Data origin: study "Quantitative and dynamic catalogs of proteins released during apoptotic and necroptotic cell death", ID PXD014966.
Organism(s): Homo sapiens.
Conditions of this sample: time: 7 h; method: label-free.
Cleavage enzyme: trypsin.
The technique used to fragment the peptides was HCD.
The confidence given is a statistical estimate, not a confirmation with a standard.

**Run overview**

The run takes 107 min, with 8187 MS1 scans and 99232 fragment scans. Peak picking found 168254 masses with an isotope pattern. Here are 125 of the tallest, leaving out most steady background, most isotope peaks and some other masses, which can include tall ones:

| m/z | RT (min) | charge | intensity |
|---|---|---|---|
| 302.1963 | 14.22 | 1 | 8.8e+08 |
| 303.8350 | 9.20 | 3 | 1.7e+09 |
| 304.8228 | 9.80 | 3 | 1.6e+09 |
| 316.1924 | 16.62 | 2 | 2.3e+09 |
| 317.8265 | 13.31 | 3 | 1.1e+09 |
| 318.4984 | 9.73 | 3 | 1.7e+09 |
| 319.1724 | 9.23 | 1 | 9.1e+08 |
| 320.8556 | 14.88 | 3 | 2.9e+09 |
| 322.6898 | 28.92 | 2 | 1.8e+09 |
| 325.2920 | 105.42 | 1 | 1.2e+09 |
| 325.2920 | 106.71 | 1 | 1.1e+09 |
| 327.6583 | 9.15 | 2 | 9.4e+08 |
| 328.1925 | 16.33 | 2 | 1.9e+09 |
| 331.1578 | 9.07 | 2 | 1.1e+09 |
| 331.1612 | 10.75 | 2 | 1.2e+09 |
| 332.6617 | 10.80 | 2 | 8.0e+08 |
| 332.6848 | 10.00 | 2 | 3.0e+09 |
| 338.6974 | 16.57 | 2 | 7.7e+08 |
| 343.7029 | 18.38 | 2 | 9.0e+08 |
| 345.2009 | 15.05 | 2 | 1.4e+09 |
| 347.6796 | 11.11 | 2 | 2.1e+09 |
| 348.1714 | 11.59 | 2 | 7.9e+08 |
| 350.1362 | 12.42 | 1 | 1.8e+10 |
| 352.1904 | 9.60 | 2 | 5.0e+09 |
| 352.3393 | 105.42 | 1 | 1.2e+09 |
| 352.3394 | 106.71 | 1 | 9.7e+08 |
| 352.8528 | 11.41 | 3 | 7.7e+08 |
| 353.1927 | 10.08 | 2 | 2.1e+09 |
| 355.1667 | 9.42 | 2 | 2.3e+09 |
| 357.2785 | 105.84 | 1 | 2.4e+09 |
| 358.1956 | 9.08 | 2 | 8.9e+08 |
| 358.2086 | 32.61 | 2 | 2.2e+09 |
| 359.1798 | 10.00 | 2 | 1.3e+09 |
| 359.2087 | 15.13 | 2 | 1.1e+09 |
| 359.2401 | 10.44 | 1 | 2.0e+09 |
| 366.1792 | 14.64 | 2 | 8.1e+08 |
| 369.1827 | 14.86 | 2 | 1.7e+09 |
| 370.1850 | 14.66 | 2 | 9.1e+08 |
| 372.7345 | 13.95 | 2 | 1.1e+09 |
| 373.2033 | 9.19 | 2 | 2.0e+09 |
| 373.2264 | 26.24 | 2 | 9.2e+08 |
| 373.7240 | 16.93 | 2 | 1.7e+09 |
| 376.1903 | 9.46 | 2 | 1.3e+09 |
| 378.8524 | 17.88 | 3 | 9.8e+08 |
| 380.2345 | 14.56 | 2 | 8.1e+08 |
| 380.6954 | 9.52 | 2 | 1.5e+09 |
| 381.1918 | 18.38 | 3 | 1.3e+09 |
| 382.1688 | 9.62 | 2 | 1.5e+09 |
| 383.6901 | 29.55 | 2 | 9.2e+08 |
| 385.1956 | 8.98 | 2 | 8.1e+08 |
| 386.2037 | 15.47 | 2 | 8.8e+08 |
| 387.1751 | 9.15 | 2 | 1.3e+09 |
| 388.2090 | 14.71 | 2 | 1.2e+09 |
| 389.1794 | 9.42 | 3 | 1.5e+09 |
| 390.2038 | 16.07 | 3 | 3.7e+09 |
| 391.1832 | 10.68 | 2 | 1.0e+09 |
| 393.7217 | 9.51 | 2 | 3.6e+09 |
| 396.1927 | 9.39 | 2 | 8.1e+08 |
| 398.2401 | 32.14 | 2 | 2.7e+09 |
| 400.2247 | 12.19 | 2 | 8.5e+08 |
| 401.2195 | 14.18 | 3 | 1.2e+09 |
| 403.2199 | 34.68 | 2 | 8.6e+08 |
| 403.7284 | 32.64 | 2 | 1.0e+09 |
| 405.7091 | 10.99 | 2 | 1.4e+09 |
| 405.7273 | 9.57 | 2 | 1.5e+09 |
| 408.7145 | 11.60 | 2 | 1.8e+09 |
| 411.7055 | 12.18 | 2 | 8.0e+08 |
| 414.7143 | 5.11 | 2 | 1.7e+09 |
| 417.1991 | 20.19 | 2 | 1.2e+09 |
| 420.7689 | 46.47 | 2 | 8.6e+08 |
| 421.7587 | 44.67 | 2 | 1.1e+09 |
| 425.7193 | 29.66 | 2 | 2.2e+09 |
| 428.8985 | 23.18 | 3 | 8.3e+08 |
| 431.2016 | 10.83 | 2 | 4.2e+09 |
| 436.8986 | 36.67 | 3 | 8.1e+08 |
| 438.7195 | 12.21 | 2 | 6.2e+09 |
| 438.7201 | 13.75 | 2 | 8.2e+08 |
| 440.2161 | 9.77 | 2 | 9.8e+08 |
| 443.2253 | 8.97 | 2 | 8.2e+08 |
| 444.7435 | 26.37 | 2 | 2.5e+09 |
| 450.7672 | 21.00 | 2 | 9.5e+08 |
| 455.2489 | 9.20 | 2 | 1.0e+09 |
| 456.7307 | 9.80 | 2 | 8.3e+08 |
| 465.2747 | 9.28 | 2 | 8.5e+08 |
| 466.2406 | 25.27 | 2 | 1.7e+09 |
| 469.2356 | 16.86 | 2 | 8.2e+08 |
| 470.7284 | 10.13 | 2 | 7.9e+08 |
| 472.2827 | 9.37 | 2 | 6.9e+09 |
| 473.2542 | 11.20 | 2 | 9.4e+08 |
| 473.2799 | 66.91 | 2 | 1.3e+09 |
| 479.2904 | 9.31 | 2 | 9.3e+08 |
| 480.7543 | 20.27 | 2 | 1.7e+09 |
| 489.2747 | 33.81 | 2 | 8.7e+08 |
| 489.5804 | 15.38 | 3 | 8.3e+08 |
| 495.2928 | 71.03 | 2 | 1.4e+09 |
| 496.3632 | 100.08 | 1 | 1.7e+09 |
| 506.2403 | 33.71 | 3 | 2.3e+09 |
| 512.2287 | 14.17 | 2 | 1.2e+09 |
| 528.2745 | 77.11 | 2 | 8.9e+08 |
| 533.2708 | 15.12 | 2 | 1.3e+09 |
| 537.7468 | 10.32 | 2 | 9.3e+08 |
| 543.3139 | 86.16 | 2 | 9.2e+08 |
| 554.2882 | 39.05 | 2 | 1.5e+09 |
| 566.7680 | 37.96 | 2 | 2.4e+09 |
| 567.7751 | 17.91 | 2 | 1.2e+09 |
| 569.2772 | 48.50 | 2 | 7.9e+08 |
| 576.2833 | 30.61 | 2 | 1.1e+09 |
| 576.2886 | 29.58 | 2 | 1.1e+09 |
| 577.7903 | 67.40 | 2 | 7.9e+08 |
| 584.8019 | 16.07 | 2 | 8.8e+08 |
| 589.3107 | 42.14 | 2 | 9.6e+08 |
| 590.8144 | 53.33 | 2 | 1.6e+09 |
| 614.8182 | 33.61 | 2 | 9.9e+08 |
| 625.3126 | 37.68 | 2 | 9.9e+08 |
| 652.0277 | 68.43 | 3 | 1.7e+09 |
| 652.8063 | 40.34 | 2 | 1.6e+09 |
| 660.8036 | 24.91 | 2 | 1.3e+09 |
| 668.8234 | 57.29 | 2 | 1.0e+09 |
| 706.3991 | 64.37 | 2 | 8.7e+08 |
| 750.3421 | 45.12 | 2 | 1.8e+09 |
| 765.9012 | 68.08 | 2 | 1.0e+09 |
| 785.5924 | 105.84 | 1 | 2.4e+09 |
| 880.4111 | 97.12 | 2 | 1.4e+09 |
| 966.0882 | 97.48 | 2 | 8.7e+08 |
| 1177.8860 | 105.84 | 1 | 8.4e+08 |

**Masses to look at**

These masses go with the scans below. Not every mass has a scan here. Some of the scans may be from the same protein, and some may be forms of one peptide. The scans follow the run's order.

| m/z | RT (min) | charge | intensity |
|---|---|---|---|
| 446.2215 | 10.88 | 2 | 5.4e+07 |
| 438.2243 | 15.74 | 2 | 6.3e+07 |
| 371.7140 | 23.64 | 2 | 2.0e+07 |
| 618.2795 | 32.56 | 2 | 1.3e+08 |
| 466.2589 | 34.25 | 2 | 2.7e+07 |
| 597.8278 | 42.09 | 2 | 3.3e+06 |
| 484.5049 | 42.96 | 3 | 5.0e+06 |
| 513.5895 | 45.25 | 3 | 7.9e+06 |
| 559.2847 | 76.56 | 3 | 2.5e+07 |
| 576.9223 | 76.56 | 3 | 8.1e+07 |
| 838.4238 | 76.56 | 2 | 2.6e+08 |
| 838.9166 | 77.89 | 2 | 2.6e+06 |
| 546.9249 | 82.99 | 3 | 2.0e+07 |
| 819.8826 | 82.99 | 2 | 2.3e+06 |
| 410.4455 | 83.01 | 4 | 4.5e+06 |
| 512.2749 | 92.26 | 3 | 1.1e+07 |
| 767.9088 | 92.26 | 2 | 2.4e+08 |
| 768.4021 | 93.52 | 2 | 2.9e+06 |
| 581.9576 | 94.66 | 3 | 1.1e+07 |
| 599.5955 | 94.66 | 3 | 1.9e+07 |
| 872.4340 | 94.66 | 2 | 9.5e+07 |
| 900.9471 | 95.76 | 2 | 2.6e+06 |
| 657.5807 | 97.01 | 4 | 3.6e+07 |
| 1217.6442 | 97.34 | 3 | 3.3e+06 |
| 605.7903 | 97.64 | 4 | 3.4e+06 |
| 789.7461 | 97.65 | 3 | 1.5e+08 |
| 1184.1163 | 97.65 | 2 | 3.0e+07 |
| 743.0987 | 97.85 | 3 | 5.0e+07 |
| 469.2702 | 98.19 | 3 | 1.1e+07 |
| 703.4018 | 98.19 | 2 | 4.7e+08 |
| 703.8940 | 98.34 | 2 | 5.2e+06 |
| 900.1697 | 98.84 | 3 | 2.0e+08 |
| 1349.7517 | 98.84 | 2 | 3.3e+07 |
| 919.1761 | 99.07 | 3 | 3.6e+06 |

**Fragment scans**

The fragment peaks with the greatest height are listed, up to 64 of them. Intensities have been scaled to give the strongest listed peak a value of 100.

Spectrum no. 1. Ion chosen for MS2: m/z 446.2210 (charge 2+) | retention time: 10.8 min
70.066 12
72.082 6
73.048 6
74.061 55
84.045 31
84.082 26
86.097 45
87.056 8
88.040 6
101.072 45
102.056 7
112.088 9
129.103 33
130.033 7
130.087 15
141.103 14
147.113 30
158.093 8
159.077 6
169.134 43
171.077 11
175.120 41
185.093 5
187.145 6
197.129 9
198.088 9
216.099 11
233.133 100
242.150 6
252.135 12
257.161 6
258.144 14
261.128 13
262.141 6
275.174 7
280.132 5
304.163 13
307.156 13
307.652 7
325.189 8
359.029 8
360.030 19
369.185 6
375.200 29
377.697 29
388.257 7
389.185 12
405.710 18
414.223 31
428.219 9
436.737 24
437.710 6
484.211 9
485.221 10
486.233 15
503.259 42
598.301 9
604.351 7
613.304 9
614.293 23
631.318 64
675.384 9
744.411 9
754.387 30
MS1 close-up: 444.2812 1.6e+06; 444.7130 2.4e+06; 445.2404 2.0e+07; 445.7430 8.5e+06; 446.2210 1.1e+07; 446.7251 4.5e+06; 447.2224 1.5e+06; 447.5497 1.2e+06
What each peak is:
84.05: imm E-H2O
86.10: imm L/I
101.07: imm Q
102.06: imm E
112.09: imm R-NH3
158.09: y1-NH3
175.12: y1
197.13: b2-CH4SO
233.13: a2
242.15: internal-LQ
252.14: y4²⁺
261.13: b2
304.16: y2
307.16: y5-H2O²⁺
307.65: y5-NH3²⁺
325.19: b3-CH4SO
375.20: y3
389.19: b3
414.22: p-CH4SO²⁺
437.71: p-NH3²⁺
486.23: y4-NH3
503.26: y4
613.30: y5-H2O
614.29: y5-NH3
631.32: y5
Peptide candidates:
1) M[Oxidation]LQQAER, probability 0.99
Source protein: Plastin-2 (LCP1, P13796)

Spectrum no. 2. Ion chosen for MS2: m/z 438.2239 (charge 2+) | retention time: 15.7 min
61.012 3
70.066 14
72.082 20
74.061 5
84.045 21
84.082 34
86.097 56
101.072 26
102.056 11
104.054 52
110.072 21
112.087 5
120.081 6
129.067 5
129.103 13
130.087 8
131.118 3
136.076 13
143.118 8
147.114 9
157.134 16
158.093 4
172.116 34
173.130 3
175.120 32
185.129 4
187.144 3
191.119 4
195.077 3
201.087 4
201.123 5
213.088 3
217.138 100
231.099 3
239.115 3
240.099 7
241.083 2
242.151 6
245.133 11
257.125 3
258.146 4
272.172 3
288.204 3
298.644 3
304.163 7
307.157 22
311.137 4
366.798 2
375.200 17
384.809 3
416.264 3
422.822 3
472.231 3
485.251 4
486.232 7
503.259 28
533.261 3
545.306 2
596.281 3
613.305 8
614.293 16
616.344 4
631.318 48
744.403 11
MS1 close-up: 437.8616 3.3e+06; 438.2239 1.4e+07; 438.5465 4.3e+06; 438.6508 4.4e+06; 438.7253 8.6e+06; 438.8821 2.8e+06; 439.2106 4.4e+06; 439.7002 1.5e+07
Compared with scan 1, this peptide measures about 15.99 Da lighter. Recurring here: that scan's y1, y2, y3, y4 and y5. Moved by the same mass: that scan's b2 to 245.13.
What each peak is:
84.05: imm E-H2O
86.10: imm L/I
101.07: imm Q
102.06: imm E
104.05: imm M
112.09: imm R-NH3
158.09: y1-NH3
175.12: y1
201.09: internal-AE
217.14: a2
242.15: internal-LQ
245.13: b2
257.13: internal-QQ
304.16: y2
307.16: y5-H2O²⁺
375.20: y3
485.25: y4-H2O
486.23: y4-NH3
503.26: y4
613.31: y5-H2O
614.29: y5-NH3
631.32: y5
744.40: y6
Peptide candidates:
1) MLQQAER, probability 0.99
Source protein: Plastin-2 (LCP1, P13796)

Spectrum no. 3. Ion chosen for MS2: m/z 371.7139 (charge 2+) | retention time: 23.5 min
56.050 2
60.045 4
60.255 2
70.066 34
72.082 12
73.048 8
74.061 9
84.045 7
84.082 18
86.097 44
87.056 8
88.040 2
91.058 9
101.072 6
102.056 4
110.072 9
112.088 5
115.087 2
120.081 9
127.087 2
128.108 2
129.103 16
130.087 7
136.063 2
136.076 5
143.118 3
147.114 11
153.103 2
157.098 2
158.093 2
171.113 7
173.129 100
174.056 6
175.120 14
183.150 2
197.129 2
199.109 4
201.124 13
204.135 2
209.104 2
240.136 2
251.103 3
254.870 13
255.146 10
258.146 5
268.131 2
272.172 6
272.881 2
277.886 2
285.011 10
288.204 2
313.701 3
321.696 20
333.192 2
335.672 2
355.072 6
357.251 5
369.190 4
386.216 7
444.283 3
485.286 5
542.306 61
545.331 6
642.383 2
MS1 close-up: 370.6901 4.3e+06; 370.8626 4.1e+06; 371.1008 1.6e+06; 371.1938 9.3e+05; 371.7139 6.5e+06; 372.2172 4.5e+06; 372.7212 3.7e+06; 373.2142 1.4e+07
What each peak is:
60.05: a1
70.07: imm P
72.08: imm V
86.10: imm L/I
87.06: imm N
112.09: imm R-NH3
129.10: internal-GV-CO
143.12: internal-LG-CO
157.10: internal-GV
158.09: y1-NH3
171.11: internal-LG
173.13: a2
175.12: y1
201.12: b2
240.14: b3-H2O
255.15: y2-NH3
258.15: b3
272.17: y2
369.19: y3-NH3
386.22: y3
485.29: y4
542.31: y5
Peptide candidates:
1) SLGVNPR, probability 0.98
Source protein: Plastin-2 (LCP1, P13796)

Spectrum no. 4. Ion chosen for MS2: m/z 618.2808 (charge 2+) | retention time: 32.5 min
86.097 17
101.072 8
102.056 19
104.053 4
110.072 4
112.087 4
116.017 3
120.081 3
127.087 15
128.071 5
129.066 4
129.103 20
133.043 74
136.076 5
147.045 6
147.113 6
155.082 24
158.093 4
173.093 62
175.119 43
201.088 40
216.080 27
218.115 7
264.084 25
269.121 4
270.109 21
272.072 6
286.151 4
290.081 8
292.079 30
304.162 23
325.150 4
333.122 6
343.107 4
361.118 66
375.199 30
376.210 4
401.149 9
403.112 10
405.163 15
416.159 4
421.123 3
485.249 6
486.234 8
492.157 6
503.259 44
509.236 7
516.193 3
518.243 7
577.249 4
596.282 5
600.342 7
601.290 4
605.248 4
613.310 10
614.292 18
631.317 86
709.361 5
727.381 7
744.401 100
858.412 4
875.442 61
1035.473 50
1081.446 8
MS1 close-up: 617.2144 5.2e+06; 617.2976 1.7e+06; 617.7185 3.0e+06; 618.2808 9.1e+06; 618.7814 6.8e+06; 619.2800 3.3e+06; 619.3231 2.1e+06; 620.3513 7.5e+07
Against scan 2, the neutral mass is about 360.11 Da heavier. Recurring here: that scan's y1, y2, y3, y4, y5 and y6. Shifted by that mass: scan 2's b2 to 605.25 (b5 here).
What each peak is:
86.10: imm L/I
101.07: imm Q
102.06: imm E
104.05: imm M
112.09: imm R-NH3
133.04: imm C(cam)
158.09: y1-NH3
173.09: a2
175.12: y1
201.09: b2
264.08: internal-C[Carbamidomethyl]M-CO
272.07: internal-EC[Carbamidomethyl]-H2O
286.15: y2-H2O
290.08: internal-EC[Carbamidomethyl]
292.08: internal-C[Carbamidomethyl]M
304.16: y2
333.12: a3
343.11: b3-H2O
361.12: b3
375.20: y3
403.11: internal-EC[Carbamidomethyl]M-H2O
405.16: internal-C[Carbamidomethyl]ML
421.12: internal-EC[Carbamidomethyl]M
485.25: y4-H2O
486.23: y4-NH3
492.16: b4
503.26: y4
509.24: y8-H2O²⁺
518.24: y8²⁺
577.25: a5
605.25: b5
613.31: y5-H2O
614.29: y5-NH3
631.32: y5
727.38: y6-NH3
744.40: y6
858.41: y7-NH3
875.44: y7
1035.47: y8
Peptide candidates:
1) AEC[Carbamidomethyl]MLQQAER, probability 0.99
Source protein: Plastin-2 (LCP1, P13796)

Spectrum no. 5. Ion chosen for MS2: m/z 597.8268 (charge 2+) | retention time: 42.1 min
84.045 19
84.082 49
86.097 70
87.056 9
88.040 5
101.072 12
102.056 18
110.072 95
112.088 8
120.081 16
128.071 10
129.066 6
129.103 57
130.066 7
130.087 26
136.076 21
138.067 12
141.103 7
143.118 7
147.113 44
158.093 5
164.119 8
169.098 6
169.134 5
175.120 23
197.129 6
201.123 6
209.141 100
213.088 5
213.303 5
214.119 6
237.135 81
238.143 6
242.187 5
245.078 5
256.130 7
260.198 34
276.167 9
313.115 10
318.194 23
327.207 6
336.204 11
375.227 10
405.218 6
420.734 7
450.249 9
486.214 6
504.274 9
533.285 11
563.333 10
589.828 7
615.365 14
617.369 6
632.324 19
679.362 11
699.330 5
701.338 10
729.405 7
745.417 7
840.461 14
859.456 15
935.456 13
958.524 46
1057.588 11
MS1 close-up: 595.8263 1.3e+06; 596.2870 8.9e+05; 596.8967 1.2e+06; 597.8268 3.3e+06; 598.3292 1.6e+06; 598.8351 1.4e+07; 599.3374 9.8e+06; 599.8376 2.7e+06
What each peak is:
84.05: imm E-H2O
84.08: imm K-NH3
86.10: imm L/I
87.06: imm N
88.04: imm D
101.07: internal-GA-CO
102.06: imm E
110.07: imm H
129.07: internal-GA
129.10: y1-H2O
130.09: y1-NH3
147.11: y1
209.14: a2
214.12: internal-VN
237.14: b2
242.19: y2-H2O
245.08: internal-ED
260.20: y2
318.19: b3-H2O
327.21: internal-VNI
336.20: b3
375.23: y3
450.25: b4
504.27: y4
563.33: b5
632.32: y6
745.42: y7
859.46: y8
935.46: b9
958.52: y9
1057.59: y10
Peptide candidates:
1) HVVNIGAEDLK, probability 0.99
Source protein: Plastin-2 (LCP1, P13796)

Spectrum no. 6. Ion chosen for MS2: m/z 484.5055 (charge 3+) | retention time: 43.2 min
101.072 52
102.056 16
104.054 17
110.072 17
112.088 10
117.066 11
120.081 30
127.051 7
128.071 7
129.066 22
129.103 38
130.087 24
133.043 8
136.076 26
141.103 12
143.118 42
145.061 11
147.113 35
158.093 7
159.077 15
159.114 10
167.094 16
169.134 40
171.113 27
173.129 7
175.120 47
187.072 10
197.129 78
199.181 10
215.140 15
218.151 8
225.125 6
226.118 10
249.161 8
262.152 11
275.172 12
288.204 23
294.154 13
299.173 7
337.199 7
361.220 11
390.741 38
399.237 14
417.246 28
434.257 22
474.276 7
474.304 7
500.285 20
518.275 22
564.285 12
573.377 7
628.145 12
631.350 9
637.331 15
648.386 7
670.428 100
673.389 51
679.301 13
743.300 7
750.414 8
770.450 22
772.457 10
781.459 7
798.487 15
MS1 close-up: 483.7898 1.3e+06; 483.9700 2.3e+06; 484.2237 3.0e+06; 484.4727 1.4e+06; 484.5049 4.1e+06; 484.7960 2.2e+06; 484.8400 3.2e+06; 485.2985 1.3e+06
What each peak is:
102.06: imm E
104.05: imm M
112.09: imm R-NH3
117.07: a2
127.05: b2-H2O
145.06: b2
158.09: y1-NH3
175.12: y1
226.12: b3-H2O
288.20: y2
399.24: y3-H2O
417.25: y3
500.29: y4-CH4SO
564.29: y4
628.15: b6
Peptide candidates:
1) GSVSDEEMM[Oxidation]ELR + an iron(III) ion in place of three protons (+52.911 Da) (site open), probability 0.80
2) GSVSDEEM[Oxidation]MELR plus an iron(III) ion in place of three protons (+52.911 Da), site not determined, probability 0.05
Same sequence; the site is what is uncertain.
Source protein: Plastin-2 (LCP1, P13796)

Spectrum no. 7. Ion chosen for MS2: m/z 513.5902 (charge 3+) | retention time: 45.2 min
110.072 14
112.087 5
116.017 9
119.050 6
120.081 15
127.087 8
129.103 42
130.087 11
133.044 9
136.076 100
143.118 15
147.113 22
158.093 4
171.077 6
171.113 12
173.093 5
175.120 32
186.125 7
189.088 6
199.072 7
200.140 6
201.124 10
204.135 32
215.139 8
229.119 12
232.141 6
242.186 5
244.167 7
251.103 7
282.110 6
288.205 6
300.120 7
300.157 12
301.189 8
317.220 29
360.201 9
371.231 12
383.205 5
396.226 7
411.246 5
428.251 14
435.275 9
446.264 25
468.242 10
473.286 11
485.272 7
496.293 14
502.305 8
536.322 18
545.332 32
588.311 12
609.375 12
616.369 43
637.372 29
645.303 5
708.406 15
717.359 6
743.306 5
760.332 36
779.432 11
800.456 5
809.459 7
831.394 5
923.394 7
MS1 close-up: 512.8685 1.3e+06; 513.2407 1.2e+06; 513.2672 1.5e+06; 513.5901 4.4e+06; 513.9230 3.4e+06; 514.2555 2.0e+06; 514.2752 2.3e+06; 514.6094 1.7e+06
What each peak is:
129.10: y1-H2O
130.09: y1-NH3
133.04: imm C(cam)
136.08: imm Y
143.12: internal-AV-CO
147.11: y1
171.11: internal-AV
186.13: y2-H2O
201.12: internal-VE-CO
204.14: y2
229.12: internal-VE
242.19: b2
300.16: internal-AVE
317.22: y3
371.23: b3
428.25: y4-H2O
446.26: y4
485.27: b4
545.33: y5
616.37: y6
645.30: b5
743.31: b6-NH3
760.33: b6
779.43: y7
923.39: b7
Peptide candidates:
1) KLENC[Carbamidomethyl]N[Deamidated]YAVELGK, probability 0.80
2) KIENC[Carbamidomethyl]N[Deamidated]YAVELGK, probability 0.15
Leucine and isoleucine cannot be told apart here.
Source protein: Plastin-2 (LCP1, P13796) (or a close relative)

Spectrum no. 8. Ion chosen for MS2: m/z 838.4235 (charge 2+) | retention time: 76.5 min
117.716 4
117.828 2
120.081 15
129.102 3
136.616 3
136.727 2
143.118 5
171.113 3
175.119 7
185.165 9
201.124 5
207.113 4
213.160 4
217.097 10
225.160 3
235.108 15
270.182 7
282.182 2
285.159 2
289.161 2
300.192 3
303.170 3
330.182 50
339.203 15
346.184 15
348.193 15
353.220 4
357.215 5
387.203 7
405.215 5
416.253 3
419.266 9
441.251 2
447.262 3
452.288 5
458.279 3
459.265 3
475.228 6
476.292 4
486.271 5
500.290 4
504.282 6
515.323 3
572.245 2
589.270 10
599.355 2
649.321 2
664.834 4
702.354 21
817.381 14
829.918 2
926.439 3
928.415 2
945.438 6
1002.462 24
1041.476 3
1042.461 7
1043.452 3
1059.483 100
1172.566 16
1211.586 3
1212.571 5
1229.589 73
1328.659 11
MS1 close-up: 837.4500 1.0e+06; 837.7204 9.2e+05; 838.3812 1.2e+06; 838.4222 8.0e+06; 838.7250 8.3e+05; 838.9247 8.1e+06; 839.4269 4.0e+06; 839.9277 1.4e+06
What each peak is:
120.08: imm F
143.12: internal-GI-CO
171.11: internal-GI
175.12: y1
185.17: internal-LV-CO
201.12: internal-SL
207.11: a2
213.16: internal-LV
217.10: b2-H2O
235.11: b2
270.18: internal-LVG
282.18: internal-SLV-H2O
289.16: y2
300.19: internal-SLV
330.18: b3-H2O
346.18: y3
348.19: b3
357.22: internal-SLVG
419.27: a4
447.26: b4
475.23: y4
486.27: b5-H2O
504.28: b5
572.25: y5-NH3
589.27: y5
599.36: b6-H2O
664.83: y13²⁺
702.35: y6
817.38: y7
829.92: p-NH3²⁺
928.42: y8-NH3
945.44: y8
1002.46: y9
1041.48: y10-H2O
1042.46: y10-NH3
1059.48: y10
1172.57: y11
1211.59: y12-H2O
1212.57: y12-NH3
1229.59: y12
1328.66: y13
Peptide candidates:
1) FSLVGIGGQDLNEGNR, probability 0.99
Source protein: Plastin-2 (LCP1, P13796)

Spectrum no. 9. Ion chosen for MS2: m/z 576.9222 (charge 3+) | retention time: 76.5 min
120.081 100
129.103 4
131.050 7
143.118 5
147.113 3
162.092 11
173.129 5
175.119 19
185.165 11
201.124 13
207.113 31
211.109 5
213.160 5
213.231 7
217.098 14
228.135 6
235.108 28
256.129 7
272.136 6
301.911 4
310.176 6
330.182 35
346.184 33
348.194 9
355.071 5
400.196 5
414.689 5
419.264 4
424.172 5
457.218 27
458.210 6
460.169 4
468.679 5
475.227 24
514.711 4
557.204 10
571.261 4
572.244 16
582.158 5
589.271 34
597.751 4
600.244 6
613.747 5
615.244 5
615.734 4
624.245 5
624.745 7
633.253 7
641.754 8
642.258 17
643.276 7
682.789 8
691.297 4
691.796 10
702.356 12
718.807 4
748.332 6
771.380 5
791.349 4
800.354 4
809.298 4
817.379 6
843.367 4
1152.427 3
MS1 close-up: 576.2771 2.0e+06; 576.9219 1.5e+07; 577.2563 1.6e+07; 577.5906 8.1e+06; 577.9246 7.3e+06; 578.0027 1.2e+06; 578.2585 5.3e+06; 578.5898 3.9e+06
What each peak is: no assignments
Peptide candidates: unknown

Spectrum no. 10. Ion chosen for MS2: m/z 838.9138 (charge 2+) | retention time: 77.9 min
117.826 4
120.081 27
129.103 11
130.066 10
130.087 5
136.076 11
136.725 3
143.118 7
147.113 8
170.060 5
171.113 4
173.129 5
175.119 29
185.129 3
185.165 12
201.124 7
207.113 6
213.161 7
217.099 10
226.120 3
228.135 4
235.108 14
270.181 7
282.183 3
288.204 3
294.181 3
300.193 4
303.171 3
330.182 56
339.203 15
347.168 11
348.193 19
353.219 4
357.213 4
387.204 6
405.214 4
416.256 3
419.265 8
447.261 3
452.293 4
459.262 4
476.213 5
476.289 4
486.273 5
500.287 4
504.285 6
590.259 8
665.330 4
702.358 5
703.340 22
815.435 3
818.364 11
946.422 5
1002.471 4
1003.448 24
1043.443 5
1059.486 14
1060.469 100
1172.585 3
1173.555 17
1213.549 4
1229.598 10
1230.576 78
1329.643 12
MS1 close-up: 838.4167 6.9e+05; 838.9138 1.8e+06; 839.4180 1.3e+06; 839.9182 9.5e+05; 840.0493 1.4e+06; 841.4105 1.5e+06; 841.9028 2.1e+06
Relative to scan 8, this peptide measures about 0.98 Da heavier. The peaks in common include that scan's b2, b3, b4, b5 and y1. Moved by the same mass: that scan's y3 to 347.17, y4 to 476.21, y5 to 590.26, y6 to 703.34, y7 to 818.36.
What each peak is:
120.08: imm F
143.12: internal-GI-CO
171.11: internal-GI
173.13: internal-SL-CO
175.12: y1
185.17: internal-LV-CO
201.12: internal-SL
207.11: a2
213.16: internal-LV
217.10: b2-H2O
228.14: internal-LN
235.11: b2
270.18: internal-LVG
282.18: internal-SLV-H2O
300.19: internal-SLV
330.18: b3-H2O
347.17: y3
348.19: b3
357.21: internal-SLVG
419.27: a4
447.26: b4
476.21: y4
476.29: a5
486.27: b5-H2O
504.29: b5
590.26: y5
665.33: y13²⁺
703.34: y6
818.36: y7
946.42: y8
1003.45: y9
1043.44: y10-NH3
1060.47: y10
1173.56: y11
1213.55: y12-NH3
1230.58: y12
1329.64: y13
Peptide candidates:
1) FSLVGIGGQDLNEGN[Deamidated]R, probability 0.98
Source protein: Plastin-2 (LCP1, P13796)

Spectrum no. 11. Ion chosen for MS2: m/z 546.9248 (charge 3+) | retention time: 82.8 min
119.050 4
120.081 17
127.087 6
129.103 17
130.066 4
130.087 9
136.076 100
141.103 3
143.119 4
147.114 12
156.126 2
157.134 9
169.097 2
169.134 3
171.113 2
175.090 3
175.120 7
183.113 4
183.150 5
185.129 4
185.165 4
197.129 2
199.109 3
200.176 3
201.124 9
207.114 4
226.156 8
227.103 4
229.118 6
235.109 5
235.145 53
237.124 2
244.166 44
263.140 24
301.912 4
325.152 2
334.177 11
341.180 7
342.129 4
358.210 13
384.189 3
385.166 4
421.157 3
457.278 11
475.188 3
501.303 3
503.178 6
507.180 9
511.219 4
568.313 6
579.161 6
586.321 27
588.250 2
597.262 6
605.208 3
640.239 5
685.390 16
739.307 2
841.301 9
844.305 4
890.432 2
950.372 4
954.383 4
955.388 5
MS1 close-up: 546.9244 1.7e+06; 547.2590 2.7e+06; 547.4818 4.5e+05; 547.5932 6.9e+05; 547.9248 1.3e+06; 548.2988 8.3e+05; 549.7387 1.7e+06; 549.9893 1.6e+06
What each peak is:
129.10: y1-H2O
130.09: y1-NH3
136.08: imm Y
147.11: y1
157.13: internal-AL-CO
185.13: internal-AL
201.12: internal-DL-CO
207.11: internal-YA-CO
226.16: y2-H2O
229.12: internal-DL
235.11: internal-YA
235.15: a2
244.17: y2
263.14: b2
334.18: b3
341.18: y3-NH3
358.21: y3
457.28: y4
568.31: y5-H2O
586.32: y5
588.25: y10-NH3²⁺
685.39: y6
841.30: b7
954.38: b8
955.39: b8 isotope
Peptide candidates:
1) VYALPEDLVEVNPK plus an iron(III) ion in place of three protons (+52.911 Da), site not determined, probability 0.90
Source protein: Plastin-2 (LCP1, P13796)

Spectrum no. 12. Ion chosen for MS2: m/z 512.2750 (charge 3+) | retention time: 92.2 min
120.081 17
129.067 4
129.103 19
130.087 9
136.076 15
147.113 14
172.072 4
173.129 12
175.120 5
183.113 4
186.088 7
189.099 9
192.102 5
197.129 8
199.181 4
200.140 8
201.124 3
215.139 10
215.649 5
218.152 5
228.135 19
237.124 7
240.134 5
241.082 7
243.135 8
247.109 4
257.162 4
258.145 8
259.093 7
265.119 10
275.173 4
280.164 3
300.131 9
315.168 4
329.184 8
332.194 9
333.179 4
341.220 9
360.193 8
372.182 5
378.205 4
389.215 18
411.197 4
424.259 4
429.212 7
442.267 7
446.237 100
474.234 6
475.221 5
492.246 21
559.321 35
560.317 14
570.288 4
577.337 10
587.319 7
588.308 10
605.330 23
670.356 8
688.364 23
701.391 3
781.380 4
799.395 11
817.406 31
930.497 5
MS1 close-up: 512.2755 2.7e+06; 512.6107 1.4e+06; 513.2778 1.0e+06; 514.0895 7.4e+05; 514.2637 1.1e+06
What each peak is:
129.10: y1-H2O
130.09: y1-NH3
136.08: imm Y
147.11: y1
172.07: internal-GGG
186.09: internal-GQ
197.13: internal-TL-H2O
200.14: internal-LN-CO
215.14: internal-TL
228.14: internal-LN
237.12: a2
241.08: internal-EE-H2O
243.14: internal-LE
247.11: b2-H2O
257.16: y2-H2O
258.15: y2-NH3
259.09: internal-EE
265.12: b2
275.17: y2
280.16: y6²⁺
300.13: internal-GGGQ
315.17: y3-NH3
329.18: internal-TLN
332.19: y3
341.22: internal-LNI
360.19: b3-H2O
378.21: b3
389.22: y4
429.21: y5-NH3
442.27: internal-TLNI
446.24: y5
474.23: b4-H2O
475.22: b4-NH3
492.25: b4
559.32: y6
577.34: a5
587.32: b5-H2O
588.31: b5-NH3
605.33: b5
670.36: y7-H2O
688.36: y7
701.39: b6-NH3
799.40: y8-H2O
817.41: y8
930.50: y9
Peptide candidates:
1) YTLNILEEIGGGQK, probability 0.99
Source protein: Plastin-2 (LCP1, P13796)

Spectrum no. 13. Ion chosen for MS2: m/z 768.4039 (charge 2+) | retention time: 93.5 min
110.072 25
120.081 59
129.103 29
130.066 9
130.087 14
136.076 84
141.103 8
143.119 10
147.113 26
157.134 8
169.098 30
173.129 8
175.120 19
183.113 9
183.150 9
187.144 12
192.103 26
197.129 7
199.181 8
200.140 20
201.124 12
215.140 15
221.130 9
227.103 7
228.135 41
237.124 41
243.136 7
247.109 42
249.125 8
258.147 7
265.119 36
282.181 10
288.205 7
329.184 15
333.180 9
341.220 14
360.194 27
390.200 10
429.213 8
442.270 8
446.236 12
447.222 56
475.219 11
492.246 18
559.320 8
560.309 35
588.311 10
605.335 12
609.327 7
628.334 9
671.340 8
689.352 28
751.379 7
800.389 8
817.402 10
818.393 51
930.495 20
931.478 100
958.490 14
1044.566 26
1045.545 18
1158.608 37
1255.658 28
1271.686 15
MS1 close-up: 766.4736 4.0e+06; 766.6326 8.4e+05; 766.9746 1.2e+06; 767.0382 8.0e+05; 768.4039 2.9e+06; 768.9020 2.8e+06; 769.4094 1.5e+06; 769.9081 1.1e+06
Relative to scan 12, the neutral mass is about 0.99 Da heavier. The peaks in common include scan 12's b2, b4, b5 and y1. Shifted by that mass: scan 12's y3 to 333.18, y4 to 390.20, y5 to 447.22, y6 to 560.31, y7 to 689.35.
What each peak is:
129.10: y1-H2O
130.09: y1-NH3
136.08: imm Y
147.11: y1
187.14: internal-TL-CO
197.13: internal-TL-H2O
200.14: internal-LN-CO
215.14: internal-TL
228.14: internal-LN
237.12: a2
243.14: internal-LE
247.11: b2-H2O
258.15: y2-H2O
265.12: b2
329.18: internal-TLN
333.18: y3
341.22: internal-LNI
360.19: b3-H2O
390.20: y4
442.27: internal-TLNI
447.22: y5
475.22: b4-NH3
492.25: b4
560.31: y6
588.31: b5-NH3
605.34: b5
671.34: y7-H2O
689.35: y7
800.39: y8-H2O
818.39: y8
931.48: y9
958.49: b8-H2O
1044.57: y10
1158.61: y11
1271.69: y12
Peptide candidates:
1) YTLNILEEIGGGQ[Deamidated]K, probability 0.98
Source protein: Plastin-2 (LCP1, P13796)

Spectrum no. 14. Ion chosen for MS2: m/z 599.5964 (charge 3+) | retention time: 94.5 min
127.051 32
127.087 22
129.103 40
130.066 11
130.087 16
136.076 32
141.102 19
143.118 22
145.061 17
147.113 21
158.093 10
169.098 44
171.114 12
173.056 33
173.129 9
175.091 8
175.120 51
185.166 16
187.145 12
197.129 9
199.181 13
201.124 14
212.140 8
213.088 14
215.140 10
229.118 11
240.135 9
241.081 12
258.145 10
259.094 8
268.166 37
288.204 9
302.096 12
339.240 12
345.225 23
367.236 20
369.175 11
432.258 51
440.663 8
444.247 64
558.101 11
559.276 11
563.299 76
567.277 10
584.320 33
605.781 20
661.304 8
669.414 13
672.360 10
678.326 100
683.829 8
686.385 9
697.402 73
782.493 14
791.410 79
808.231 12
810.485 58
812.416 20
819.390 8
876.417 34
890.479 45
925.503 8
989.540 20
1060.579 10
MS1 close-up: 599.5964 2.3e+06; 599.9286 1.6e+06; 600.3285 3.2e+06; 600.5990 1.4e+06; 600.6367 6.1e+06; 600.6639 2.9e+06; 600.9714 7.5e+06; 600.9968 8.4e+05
What each peak is: no assignments
Peptide candidates: unassigned

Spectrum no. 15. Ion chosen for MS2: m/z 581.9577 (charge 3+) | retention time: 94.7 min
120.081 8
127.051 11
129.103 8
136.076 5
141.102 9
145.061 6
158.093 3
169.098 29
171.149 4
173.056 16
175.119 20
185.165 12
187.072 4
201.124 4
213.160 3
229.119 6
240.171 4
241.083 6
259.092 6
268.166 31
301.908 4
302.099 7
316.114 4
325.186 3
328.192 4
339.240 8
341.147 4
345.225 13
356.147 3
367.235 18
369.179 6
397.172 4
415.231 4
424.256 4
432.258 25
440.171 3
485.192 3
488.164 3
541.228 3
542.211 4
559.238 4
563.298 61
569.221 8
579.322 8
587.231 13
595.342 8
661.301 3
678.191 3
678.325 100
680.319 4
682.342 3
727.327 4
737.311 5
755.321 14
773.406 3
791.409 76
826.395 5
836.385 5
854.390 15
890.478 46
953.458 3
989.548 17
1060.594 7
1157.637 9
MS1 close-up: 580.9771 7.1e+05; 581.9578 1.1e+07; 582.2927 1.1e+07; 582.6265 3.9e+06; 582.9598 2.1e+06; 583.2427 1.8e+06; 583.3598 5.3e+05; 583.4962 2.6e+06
What each peak is:
141.10: internal-PA-CO
145.06: a2
158.09: y1-NH3
169.10: internal-PA
173.06: b2
175.12: y1
185.17: internal-VI-CO
187.07: internal-EG
201.12: internal-ID-CO
213.16: internal-VI
229.12: internal-ID
241.08: internal-EE-H2O
259.09: internal-EE
268.17: internal-VPA
302.10: b3
316.11: internal-EEG
325.19: internal-GVPA
345.23: y3
367.24: internal-VPAV
415.23: y4-NH3
432.26: y4
488.16: b5
559.24: a6
563.30: y5
569.22: b6-H2O
579.32: y11²⁺
587.23: b6
595.34: internal-PAVVID
661.30: y6-NH3
678.33: y6
727.33: a8
737.31: b8-H2O
755.32: b8
773.41: y7-H2O
791.41: y7
826.40: a9
836.39: b9-H2O
854.39: b9
890.48: y8
953.46: b10
989.55: y9
1157.64: y11
Peptide candidates:
1) GDEEGVPAVVIDMSGLR, probability 0.99
Source protein: Plastin-2 (LCP1, P13796)

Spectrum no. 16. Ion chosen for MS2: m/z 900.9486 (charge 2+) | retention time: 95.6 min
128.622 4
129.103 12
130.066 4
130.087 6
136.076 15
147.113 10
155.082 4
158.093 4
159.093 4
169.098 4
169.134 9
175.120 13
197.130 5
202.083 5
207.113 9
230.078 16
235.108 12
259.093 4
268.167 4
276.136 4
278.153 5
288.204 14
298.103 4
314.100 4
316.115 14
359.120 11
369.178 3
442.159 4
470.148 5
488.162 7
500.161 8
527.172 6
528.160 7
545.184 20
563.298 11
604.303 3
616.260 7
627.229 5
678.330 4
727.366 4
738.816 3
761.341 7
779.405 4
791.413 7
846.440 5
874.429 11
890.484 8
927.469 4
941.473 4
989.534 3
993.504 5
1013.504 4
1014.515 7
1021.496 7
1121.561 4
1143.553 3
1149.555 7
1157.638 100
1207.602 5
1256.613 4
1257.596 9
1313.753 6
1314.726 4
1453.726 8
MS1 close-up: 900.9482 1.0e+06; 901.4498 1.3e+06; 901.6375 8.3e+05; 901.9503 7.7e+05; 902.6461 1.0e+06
What each peak is:
158.09: y1-NH3
169.10: internal-PA
169.13: internal-VP-CO
175.12: y1
197.13: internal-VP
202.08: a2
230.08: b2
259.09: internal-EE
268.17: internal-VPA
288.20: y2
298.10: internal-EEG-H2O
316.12: internal-EEG
359.12: b3
470.15: b4-H2O
488.16: b4
527.17: b5-H2O
545.18: b5
563.30: y5
678.33: y6
791.41: y7
890.48: y8
989.53: y9
1157.64: y11
Peptide candidates:
1) [Carbamidomethyl]-GDEEGVPAVVIDMSGLR, probability 0.35
Source protein: Plastin-2 (LCP1, P13796), if the peptide is right

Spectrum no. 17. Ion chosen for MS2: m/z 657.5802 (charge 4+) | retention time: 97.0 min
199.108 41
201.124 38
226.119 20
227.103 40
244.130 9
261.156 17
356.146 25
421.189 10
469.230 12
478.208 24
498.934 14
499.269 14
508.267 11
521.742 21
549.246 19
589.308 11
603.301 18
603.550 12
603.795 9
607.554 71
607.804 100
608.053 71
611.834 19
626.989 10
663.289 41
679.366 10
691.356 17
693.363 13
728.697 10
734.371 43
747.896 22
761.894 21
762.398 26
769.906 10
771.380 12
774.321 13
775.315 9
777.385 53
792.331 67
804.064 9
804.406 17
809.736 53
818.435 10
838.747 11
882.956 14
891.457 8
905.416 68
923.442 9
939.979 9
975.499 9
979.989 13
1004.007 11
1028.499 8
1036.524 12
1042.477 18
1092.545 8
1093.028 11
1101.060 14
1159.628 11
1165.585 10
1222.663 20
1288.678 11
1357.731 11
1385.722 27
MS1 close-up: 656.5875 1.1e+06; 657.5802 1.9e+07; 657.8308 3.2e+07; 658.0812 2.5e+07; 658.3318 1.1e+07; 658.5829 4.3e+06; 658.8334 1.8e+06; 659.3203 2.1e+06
What each peak is:
199.11: internal-PE-CO
201.12: b2
227.10: internal-PE
244.13: y2-NH3
261.16: y2
356.15: internal-PEE
421.19: y3
469.23: internal-PEEL
478.21: y4
521.74: y9²⁺
549.25: y5
607.55: y20⁴⁺
607.80: y20⁴⁺ isotope
608.05: y20⁴⁺ 2nd isotope
663.29: y6
691.36: y17³⁺
734.37: y18³⁺
774.32: y7-H2O
777.39: y19³⁺
792.33: y7
809.74: y20³⁺
838.75: y21³⁺
905.42: y8
923.44: y15²⁺
979.99: y16²⁺
1036.52: y17²⁺
1042.48: y9
1092.55: y18-NH3²⁺
1101.06: y18²⁺
Peptide candidates:
1) LSPEELLLRWANYHLENAGC[Carbamidomethyl]NK, probability 0.99
Source protein: Plastin-2 (LCP1, P13796)

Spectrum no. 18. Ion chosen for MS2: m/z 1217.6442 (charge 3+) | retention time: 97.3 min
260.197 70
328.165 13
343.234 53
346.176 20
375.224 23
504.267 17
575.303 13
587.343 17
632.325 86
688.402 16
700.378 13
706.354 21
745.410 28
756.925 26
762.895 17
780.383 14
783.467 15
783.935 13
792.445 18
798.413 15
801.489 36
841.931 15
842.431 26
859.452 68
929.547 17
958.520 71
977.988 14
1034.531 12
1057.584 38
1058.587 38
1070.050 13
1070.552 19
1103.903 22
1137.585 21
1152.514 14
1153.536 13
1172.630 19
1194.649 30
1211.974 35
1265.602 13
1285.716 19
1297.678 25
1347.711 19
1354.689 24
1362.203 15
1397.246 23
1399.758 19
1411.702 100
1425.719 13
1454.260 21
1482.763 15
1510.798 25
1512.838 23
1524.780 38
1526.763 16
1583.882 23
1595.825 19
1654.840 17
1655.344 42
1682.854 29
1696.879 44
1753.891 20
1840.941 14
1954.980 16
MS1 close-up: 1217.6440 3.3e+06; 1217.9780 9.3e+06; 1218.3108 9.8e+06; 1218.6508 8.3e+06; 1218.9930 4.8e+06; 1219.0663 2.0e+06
Compared with scan 5, the neutral mass is about 2456.27 Da heavier. Recurring here: scan 5's y2, y3, y4, y6, y7, y8, y9 and y10.
What each peak is:
260.20: y2
328.17: internal-TPF-H2O
343.23: b3
346.18: internal-TPF
375.22: y3
504.27: y4
575.30: y5
632.33: y6
688.40: b6
700.38: b12²⁺
706.35: y13²⁺
745.41: y7
756.93: b13²⁺
762.90: y14²⁺
783.94: b14-NH3²⁺
792.45: b14²⁺
798.41: y15²⁺
801.49: b7
841.93: y16²⁺
842.43: y8-NH3
859.45: y8
929.55: b8
958.52: y9
977.99: y19²⁺
1034.53: y20²⁺
1057.58: y10
1058.59: b9
1070.05: y21²⁺
1070.55: y21²⁺ isotope
1172.63: b10
1194.65: y11
1211.97: p-NH3³⁺
1285.72: b11
1297.68: b24²⁺
1354.69: y12
1399.76: b12
1411.70: y13
1425.72: y27²⁺
1512.84: b13
1524.78: y14
1583.88: b14
1595.83: y15
1654.84: y31²⁺
1655.34: y31²⁺ isotope
1682.85: y16
1696.88: y32-NH3²⁺
1753.89: y17
1840.94: y18
1954.98: y19
Peptide candidates:
1) KLTPFTIQENLNLALNSASAIGC[Carbamidomethyl]HVVNIGAEDLK, probability 0.99
Source protein: Plastin-2 (LCP1, P13796)

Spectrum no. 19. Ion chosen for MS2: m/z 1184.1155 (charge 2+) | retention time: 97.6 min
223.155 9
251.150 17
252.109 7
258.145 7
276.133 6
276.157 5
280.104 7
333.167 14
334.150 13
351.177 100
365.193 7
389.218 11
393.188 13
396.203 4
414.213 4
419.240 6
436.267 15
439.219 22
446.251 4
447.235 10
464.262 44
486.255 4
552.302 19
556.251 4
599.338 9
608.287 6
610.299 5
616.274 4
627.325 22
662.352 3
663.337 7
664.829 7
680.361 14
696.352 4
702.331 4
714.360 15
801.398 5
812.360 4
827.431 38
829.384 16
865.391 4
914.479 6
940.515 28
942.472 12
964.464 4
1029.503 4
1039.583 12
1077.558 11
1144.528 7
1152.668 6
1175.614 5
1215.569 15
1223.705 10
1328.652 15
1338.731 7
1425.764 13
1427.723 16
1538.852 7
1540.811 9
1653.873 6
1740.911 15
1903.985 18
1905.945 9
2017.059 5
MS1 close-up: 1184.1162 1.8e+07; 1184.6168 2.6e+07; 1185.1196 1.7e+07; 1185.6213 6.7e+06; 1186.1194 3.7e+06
What each peak is:
223.16: internal-HL-CO
251.15: internal-HL
252.11: internal-NH
258.15: y2-H2O
276.13: internal-FQ
276.16: y2
333.17: b3-H2O
334.15: b3-NH3
351.18: b3
365.19: internal-NHL
389.22: internal-IFQ
414.21: internal-HLY
436.27: a4
439.22: y3
446.25: b4-H2O
447.24: b4-NH3
464.26: b4
552.30: y4
608.29: b11²⁺
610.30: b5-NH3
627.33: b5
662.35: y5-H2O
663.34: y5-NH3
664.83: b12²⁺
680.36: y5
696.35: b6-H2O
714.36: b6
812.36: b7-NH3
827.43: y6
829.38: b7
914.48: a8
940.52: y7
942.47: b8
1029.50: b9
1039.58: y8
1077.56: y18²⁺
1144.53: b10
1152.67: y9
1175.61: p-NH3²⁺
1215.57: b11
1223.71: y10
1328.65: b12
1338.73: y11
1425.76: y12
1427.72: b13
1538.85: y13
1540.81: b14
1653.87: y14
1740.91: y15
1903.99: y16
2017.06: y17
Peptide candidates:
1) VNHLYSDLSDALVIFQLYEK, probability 0.99
Source protein: Plastin-2 (LCP1, P13796)

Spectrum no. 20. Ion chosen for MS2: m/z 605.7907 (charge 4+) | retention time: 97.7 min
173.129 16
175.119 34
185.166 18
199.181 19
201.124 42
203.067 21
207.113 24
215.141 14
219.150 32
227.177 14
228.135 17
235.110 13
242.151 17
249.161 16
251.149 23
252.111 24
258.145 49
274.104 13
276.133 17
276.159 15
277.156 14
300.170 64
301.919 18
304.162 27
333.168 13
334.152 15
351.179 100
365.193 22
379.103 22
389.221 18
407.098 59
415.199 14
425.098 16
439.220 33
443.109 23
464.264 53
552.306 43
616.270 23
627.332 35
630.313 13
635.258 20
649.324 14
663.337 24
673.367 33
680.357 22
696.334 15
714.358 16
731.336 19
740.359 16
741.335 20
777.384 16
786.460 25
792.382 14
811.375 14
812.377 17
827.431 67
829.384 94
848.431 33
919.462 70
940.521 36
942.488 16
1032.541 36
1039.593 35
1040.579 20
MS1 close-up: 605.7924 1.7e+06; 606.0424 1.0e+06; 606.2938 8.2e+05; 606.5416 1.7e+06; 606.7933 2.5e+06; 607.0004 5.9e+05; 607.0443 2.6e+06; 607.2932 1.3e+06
Relative to scan 19, the neutral mass is about 52.92 Da heavier. Recurring here: scan 19's b8, y2, y3, y4, y5, y6, y7 and y8.
What each peak is:
173.13: internal-LS-CO
201.12: internal-LS
203.07: internal-SD
242.15: internal-QL
249.16: internal-LY-CO
251.15: internal-HL
252.11: internal-NH
258.15: y2-H2O
276.13: internal-FQ
276.16: y2
277.16: internal-LY
333.17: b3-H2O
334.15: b3-NH3
351.18: b3
365.19: internal-NHL
389.22: internal-IFQ
415.20: b7²⁺
439.22: y3
464.26: b4
552.31: y4
627.33: b5
663.34: y5-NH3
680.36: y5
696.33: y11²⁺
714.36: b6
731.34: y12-NH3²⁺
811.38: b7-H2O
812.38: b7-NH3
827.43: y6
829.38: b7
940.52: y7
942.49: b8
1039.59: y8
Peptide candidates:
1) VNHLYSDLSDALVIFQLYEK, carrying an iron(III) ion in place of three protons (+52.911 Da) at an undetermined site, probability 0.90
Source protein: Plastin-2 (LCP1, P13796)

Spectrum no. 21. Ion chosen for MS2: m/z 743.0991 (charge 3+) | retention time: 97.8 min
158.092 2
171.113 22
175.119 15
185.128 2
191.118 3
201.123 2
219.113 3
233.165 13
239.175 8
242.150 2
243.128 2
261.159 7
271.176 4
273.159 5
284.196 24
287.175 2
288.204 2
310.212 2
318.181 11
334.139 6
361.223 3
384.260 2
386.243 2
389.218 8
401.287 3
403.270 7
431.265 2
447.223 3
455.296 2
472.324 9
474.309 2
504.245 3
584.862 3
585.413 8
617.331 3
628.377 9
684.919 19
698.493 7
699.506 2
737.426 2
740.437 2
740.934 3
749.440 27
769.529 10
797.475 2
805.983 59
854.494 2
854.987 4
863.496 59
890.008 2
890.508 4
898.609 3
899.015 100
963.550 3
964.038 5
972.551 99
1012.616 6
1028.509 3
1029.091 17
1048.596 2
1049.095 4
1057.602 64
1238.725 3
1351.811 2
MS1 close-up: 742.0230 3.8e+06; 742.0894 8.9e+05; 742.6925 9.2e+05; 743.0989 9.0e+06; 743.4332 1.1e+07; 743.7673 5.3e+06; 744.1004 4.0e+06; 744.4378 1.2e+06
What each peak is:
158.09: y1-NH3
171.11: b2
175.12: y1
185.13: internal-AL
191.12: internal-FA-CO
201.12: internal-LS
219.11: internal-FA
233.17: internal-LF-CO
261.16: internal-LF
271.18: y2-NH3
284.20: b3
288.20: y2
318.18: internal-GLF
334.14: internal-FAD
384.26: y3-NH3
389.22: internal-GLFA
401.29: y3
403.27: a4
431.27: b4
447.22: internal-LFAD
455.30: y4-NH3
472.32: y4
584.86: y10²⁺
585.41: y5
617.33: b6
628.38: y11²⁺
684.92: y12²⁺
698.49: y6
737.43: p-NH3³⁺
740.44: y13-H2O²⁺
740.93: y13-NH3²⁺
749.44: y13²⁺
769.53: y7
797.48: y14-NH3²⁺
805.98: y14²⁺
854.49: y15-H2O²⁺
854.99: y15-NH3²⁺
863.50: y15²⁺
890.01: y16-H2O²⁺
890.51: y16-NH3²⁺
899.02: y16²⁺
963.55: y17-H2O²⁺
964.04: y17-NH3²⁺
1012.62: y9
1029.09: y18²⁺
1048.60: y19-H2O²⁺
1049.10: y19-NH3²⁺
1057.60: y19²⁺
1238.73: y11-NH3
1351.81: y12-NH3
Peptide candidates:
1) IGLFADIELSRNEALIALLR, probability 0.99
Source protein: Plastin-2 (LCP1, P13796)

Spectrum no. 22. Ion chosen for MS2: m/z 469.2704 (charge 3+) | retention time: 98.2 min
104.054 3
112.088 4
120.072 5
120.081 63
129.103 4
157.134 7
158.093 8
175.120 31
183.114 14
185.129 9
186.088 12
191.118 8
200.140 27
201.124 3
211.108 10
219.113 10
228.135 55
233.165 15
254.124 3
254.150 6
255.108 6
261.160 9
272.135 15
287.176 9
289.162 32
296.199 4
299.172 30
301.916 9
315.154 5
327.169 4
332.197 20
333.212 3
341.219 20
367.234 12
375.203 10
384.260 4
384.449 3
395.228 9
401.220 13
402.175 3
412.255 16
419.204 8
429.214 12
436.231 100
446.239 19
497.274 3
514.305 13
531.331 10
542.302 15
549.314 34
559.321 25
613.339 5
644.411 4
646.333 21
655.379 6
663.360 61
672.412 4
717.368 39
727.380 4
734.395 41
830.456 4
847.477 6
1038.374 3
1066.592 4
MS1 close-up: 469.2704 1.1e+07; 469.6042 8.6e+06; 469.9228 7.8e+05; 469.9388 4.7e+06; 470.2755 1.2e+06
What each peak is:
112.09: imm R-NH3
120.08: imm F
157.13: internal-LA-CO
158.09: y1-NH3
175.12: y1
185.13: internal-LA
186.09: internal-AN
191.12: internal-AF-CO
200.14: a2
211.11: b2-NH3
219.11: internal-AF
228.14: b2
233.17: internal-FI-CO
261.16: internal-FI
272.14: y2-NH3
289.16: y2
299.17: internal-NLA
332.20: internal-LAF
341.22: b3
375.20: internal-NLF
384.26: a4
395.23: b4-NH3
412.26: b4
419.20: y3-NH3
436.23: y3
446.24: internal-NLAF
531.33: a5
542.30: b5-NH3
549.31: y4
559.32: b5
644.41: a6
646.33: y5-NH3
655.38: b6-NH3
663.36: y5
672.41: b6
717.37: y6-NH3
734.40: y6
830.46: y7-NH3
847.48: y7
Peptide candidates:
1) LNLAFIANLFNR, probability 0.99
Source protein: Plastin-2 (LCP1, P13796)

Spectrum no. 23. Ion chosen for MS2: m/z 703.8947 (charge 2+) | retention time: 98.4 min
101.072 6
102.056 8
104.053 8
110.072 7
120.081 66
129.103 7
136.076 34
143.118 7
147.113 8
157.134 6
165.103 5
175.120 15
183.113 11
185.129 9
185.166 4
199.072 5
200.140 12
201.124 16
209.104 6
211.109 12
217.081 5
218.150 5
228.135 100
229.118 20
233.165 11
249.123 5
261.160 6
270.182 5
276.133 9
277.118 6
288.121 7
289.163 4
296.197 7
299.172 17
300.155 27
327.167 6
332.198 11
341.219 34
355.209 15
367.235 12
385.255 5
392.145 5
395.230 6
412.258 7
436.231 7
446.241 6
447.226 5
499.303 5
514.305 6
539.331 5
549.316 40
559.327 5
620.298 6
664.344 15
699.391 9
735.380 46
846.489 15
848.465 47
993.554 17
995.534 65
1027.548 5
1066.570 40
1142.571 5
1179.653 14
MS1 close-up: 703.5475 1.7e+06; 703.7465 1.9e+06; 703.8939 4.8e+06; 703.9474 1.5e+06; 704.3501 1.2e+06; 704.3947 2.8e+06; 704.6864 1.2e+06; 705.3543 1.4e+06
Relative to scan 22, this peptide measures about 0.99 Da heavier. Shared peaks include that scan's b2, b3, b4, b5, y1, y2, y3 and y4. Moved by the same mass: scan 22's y5 to 664.34, y6 to 735.38, y7 to 848.47.
What each peak is:
120.08: imm F
157.13: internal-LA-CO
175.12: y1
185.13: internal-LA
200.14: a2
201.12: internal-N[Deamidated]L-CO
211.11: b2-NH3
228.14: b2
229.12: internal-N[Deamidated]L
233.17: internal-FI-CO
261.16: internal-FI
289.16: y2
299.17: internal-NLA
300.16: internal-IAN[Deamidated]
332.20: internal-LAF
341.22: b3
395.23: b4-NH3
412.26: b4
436.23: y3
446.24: internal-NLAF
447.23: internal-FIAN[Deamidated]
549.32: y4
559.33: b5
664.34: y5
735.38: y6
848.47: y7
995.53: y8
1066.57: y9
1179.65: y10
Peptide candidates:
1) LNLAFIAN[Deamidated]LFNR, probability 0.99
Source protein: Plastin-2 (LCP1, P13796)

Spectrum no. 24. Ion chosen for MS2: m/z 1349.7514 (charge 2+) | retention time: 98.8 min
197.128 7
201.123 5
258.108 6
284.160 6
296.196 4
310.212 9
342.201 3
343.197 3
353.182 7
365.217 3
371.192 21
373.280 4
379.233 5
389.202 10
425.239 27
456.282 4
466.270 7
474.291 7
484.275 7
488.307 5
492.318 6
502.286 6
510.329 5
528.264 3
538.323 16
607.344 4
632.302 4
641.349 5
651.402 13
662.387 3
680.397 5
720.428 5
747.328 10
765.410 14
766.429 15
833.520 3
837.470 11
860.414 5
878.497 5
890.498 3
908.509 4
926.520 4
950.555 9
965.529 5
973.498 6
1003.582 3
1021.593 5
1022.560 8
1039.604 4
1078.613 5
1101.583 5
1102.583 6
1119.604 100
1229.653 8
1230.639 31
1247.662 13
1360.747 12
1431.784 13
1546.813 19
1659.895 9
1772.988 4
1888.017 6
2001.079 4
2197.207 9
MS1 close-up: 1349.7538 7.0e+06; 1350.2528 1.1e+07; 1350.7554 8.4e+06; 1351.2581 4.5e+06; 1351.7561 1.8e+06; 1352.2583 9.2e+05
What each peak is:
197.13: internal-PV
201.12: b2
284.16: b3-H2O
310.21: internal-LPV
342.20: internal-LDL
371.19: b4-H2O
373.28: y3
389.20: b4
425.24: internal-PVLD
474.29: a5
484.28: b5-H2O
488.31: y4
502.29: b5
538.32: internal-PVLDL
632.30: internal-PGSINY
680.40: b7-H2O
765.41: y6
878.50: y7
908.51: b9-H2O
926.52: b9
965.53: y8
1021.59: b10-H2O
1022.56: y9
1039.60: b10
1102.58: y10-NH3
1119.60: y10
1229.65: y11-H2O
1230.64: y11-NH3
1247.66: y11
1360.75: y12
1431.78: y13
1546.81: y14
1659.90: y15
1772.99: y16
1888.02: y17
2001.08: y18
2197.21: y20
Peptide candidates:
1) ISTSLPVLDLIDAIQPGSINYDLLK, probability 0.99
Source protein: Plastin-2 (LCP1, P13796)

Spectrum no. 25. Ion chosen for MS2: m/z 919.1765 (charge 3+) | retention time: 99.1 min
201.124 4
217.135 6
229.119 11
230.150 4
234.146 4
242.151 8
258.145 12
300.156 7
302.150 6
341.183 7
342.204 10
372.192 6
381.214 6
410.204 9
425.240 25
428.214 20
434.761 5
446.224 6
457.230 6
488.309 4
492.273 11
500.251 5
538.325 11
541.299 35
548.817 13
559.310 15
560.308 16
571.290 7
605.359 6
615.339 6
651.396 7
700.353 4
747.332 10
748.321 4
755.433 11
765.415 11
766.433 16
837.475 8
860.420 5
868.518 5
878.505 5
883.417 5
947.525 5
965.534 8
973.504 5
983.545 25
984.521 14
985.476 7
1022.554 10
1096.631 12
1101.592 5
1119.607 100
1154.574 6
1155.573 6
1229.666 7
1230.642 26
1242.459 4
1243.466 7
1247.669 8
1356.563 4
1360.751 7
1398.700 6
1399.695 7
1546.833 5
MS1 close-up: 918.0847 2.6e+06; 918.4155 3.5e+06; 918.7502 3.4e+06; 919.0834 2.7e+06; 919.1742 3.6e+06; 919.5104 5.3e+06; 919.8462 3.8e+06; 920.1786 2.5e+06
Relative to scan 24, the neutral mass is about 57.02 Da heavier. Recurring here: scan 24's y4, y6, y7, y8, y9, y10, y11 and y12. Moved by the same mass: that scan's b2 to 258.15, b4 to 446.22, b5 to 559.31, b9 to 983.55, b10 to 1096.63.
What each peak is:
201.12: internal-SL
229.12: internal-LD
230.15: a2
242.15: internal-IQ
258.15: b2
300.16: internal-IDA
341.18: b3-H2O
342.20: internal-LDL
425.24: internal-PVLD
428.21: b4-H2O
446.22: b4
457.23: internal-DLID
488.31: y4
538.33: internal-PVLDL
541.30: b5-H2O
559.31: b5
560.31: y10²⁺
755.43: b7
765.42: y6
868.52: b8
878.51: y7
947.53: y8-H2O
965.53: y8
983.55: b9
1022.55: y9
1096.63: b10
1101.59: y10-H2O
1119.61: y10
1229.67: y11-H2O
1230.64: y11-NH3
1247.67: y11
1360.75: y12
Peptide candidates:
1) [Carbamidomethyl]-ISTSLPVLDLIDAIQPGSINYDLLK, probability 0.70
Source protein: Plastin-2 (LCP1, P13796), if the peptide is right

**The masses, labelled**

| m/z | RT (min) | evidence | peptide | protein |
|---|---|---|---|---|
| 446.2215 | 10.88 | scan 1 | M[Oxidation]LQQAER | LCP1 |
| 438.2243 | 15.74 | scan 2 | MLQQAER | LCP1 |
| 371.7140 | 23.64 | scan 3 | SLGVNPR | LCP1 |
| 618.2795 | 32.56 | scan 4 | AEC[Carbamidomethyl]MLQQAER | LCP1 |
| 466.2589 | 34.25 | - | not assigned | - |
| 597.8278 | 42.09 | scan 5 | HVVNIGAEDLK | LCP1 |
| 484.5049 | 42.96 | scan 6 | GSVSDEEMM[Oxidation]ELR and an iron(III) ion in place of three protons (+52.911 Da), position not fixed by the fragments (site uncertain) | LCP1 |
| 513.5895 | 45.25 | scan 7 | KLENC[Carbamidomethyl]N[Deamidated]YAVELGK (I or L uncertain) | LCP1 (or a close relative) |
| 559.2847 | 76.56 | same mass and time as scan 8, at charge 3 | FSLVGIGGQDLNEGNR | LCP1 |
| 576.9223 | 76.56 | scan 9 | not assigned | - |
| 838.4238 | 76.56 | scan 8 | FSLVGIGGQDLNEGNR | LCP1 |
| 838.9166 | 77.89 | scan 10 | FSLVGIGGQDLNEGN[Deamidated]R | LCP1 |
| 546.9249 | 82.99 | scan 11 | VYALPEDLVEVNPK with an iron(III) ion in place of three protons (+52.911 Da); the site is not settled | LCP1 |
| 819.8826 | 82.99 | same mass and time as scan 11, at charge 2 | VYALPEDLVEVNPK + an iron(III) ion in place of three protons (+52.911 Da) (site open) | LCP1 |
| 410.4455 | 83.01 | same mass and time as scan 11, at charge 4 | VYALPEDLVEVNPK with an iron(III) ion in place of three protons (+52.911 Da) (unlocalised) | LCP1 |
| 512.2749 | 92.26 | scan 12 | YTLNILEEIGGGQK | LCP1 |
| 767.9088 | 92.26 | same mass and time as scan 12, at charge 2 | YTLNILEEIGGGQK | LCP1 |
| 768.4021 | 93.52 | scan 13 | YTLNILEEIGGGQ[Deamidated]K | LCP1 |
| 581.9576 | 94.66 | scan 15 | GDEEGVPAVVIDMSGLR | LCP1 |
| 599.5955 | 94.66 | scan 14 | not assigned | - |
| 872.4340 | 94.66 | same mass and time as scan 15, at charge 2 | GDEEGVPAVVIDMSGLR | LCP1 |
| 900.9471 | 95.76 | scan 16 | [Carbamidomethyl]-GDEEGVPAVVIDMSGLR (only a guess) | LCP1, if the peptide is right |
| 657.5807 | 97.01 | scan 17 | LSPEELLLRWANYHLENAGC[Carbamidomethyl]NK | LCP1 |
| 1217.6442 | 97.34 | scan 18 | KLTPFTIQENLNLALNSASAIGC[Carbamidomethyl]HVVNIGAEDLK | LCP1 |
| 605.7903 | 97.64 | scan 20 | VNHLYSDLSDALVIFQLYEK plus an iron(III) ion in place of three protons (+52.911 Da), site not determined | LCP1 |
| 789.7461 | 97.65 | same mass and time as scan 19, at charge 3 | VNHLYSDLSDALVIFQLYEK | LCP1 |
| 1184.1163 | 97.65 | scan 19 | VNHLYSDLSDALVIFQLYEK | LCP1 |
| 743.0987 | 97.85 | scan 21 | IGLFADIELSRNEALIALLR | LCP1 |
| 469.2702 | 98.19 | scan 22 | LNLAFIANLFNR | LCP1 |
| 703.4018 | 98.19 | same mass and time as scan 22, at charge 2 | LNLAFIANLFNR | LCP1 |
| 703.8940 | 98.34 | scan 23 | LNLAFIAN[Deamidated]LFNR | LCP1 |
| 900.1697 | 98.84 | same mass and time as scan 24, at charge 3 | ISTSLPVLDLIDAIQPGSINYDLLK | LCP1 |
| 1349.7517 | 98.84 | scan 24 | ISTSLPVLDLIDAIQPGSINYDLLK | LCP1 |
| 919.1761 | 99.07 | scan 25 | [Carbamidomethyl]-ISTSLPVLDLIDAIQPGSINYDLLK (uncertain) | LCP1, if the peptide is right |

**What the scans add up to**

- Scans 1, 2, 3, 4, 5, 6, 7, 8, 10, 11, 12, 13, 15, 17, 18, 19, 20, 21, 22, 23 and 24: 16 peptides of Plastin-2 (LCP1, P13796). These scans cover residues 4-15, 184-217, 234-253, 264-285, 310-326, 334-343, 362-373, 406-432, 456-468, 473-488, 502-515, 546-570 and 597-610 of its 627 residues. 1 of the peptides could also come from a close relative. Scans 16 and 25 may belong here too.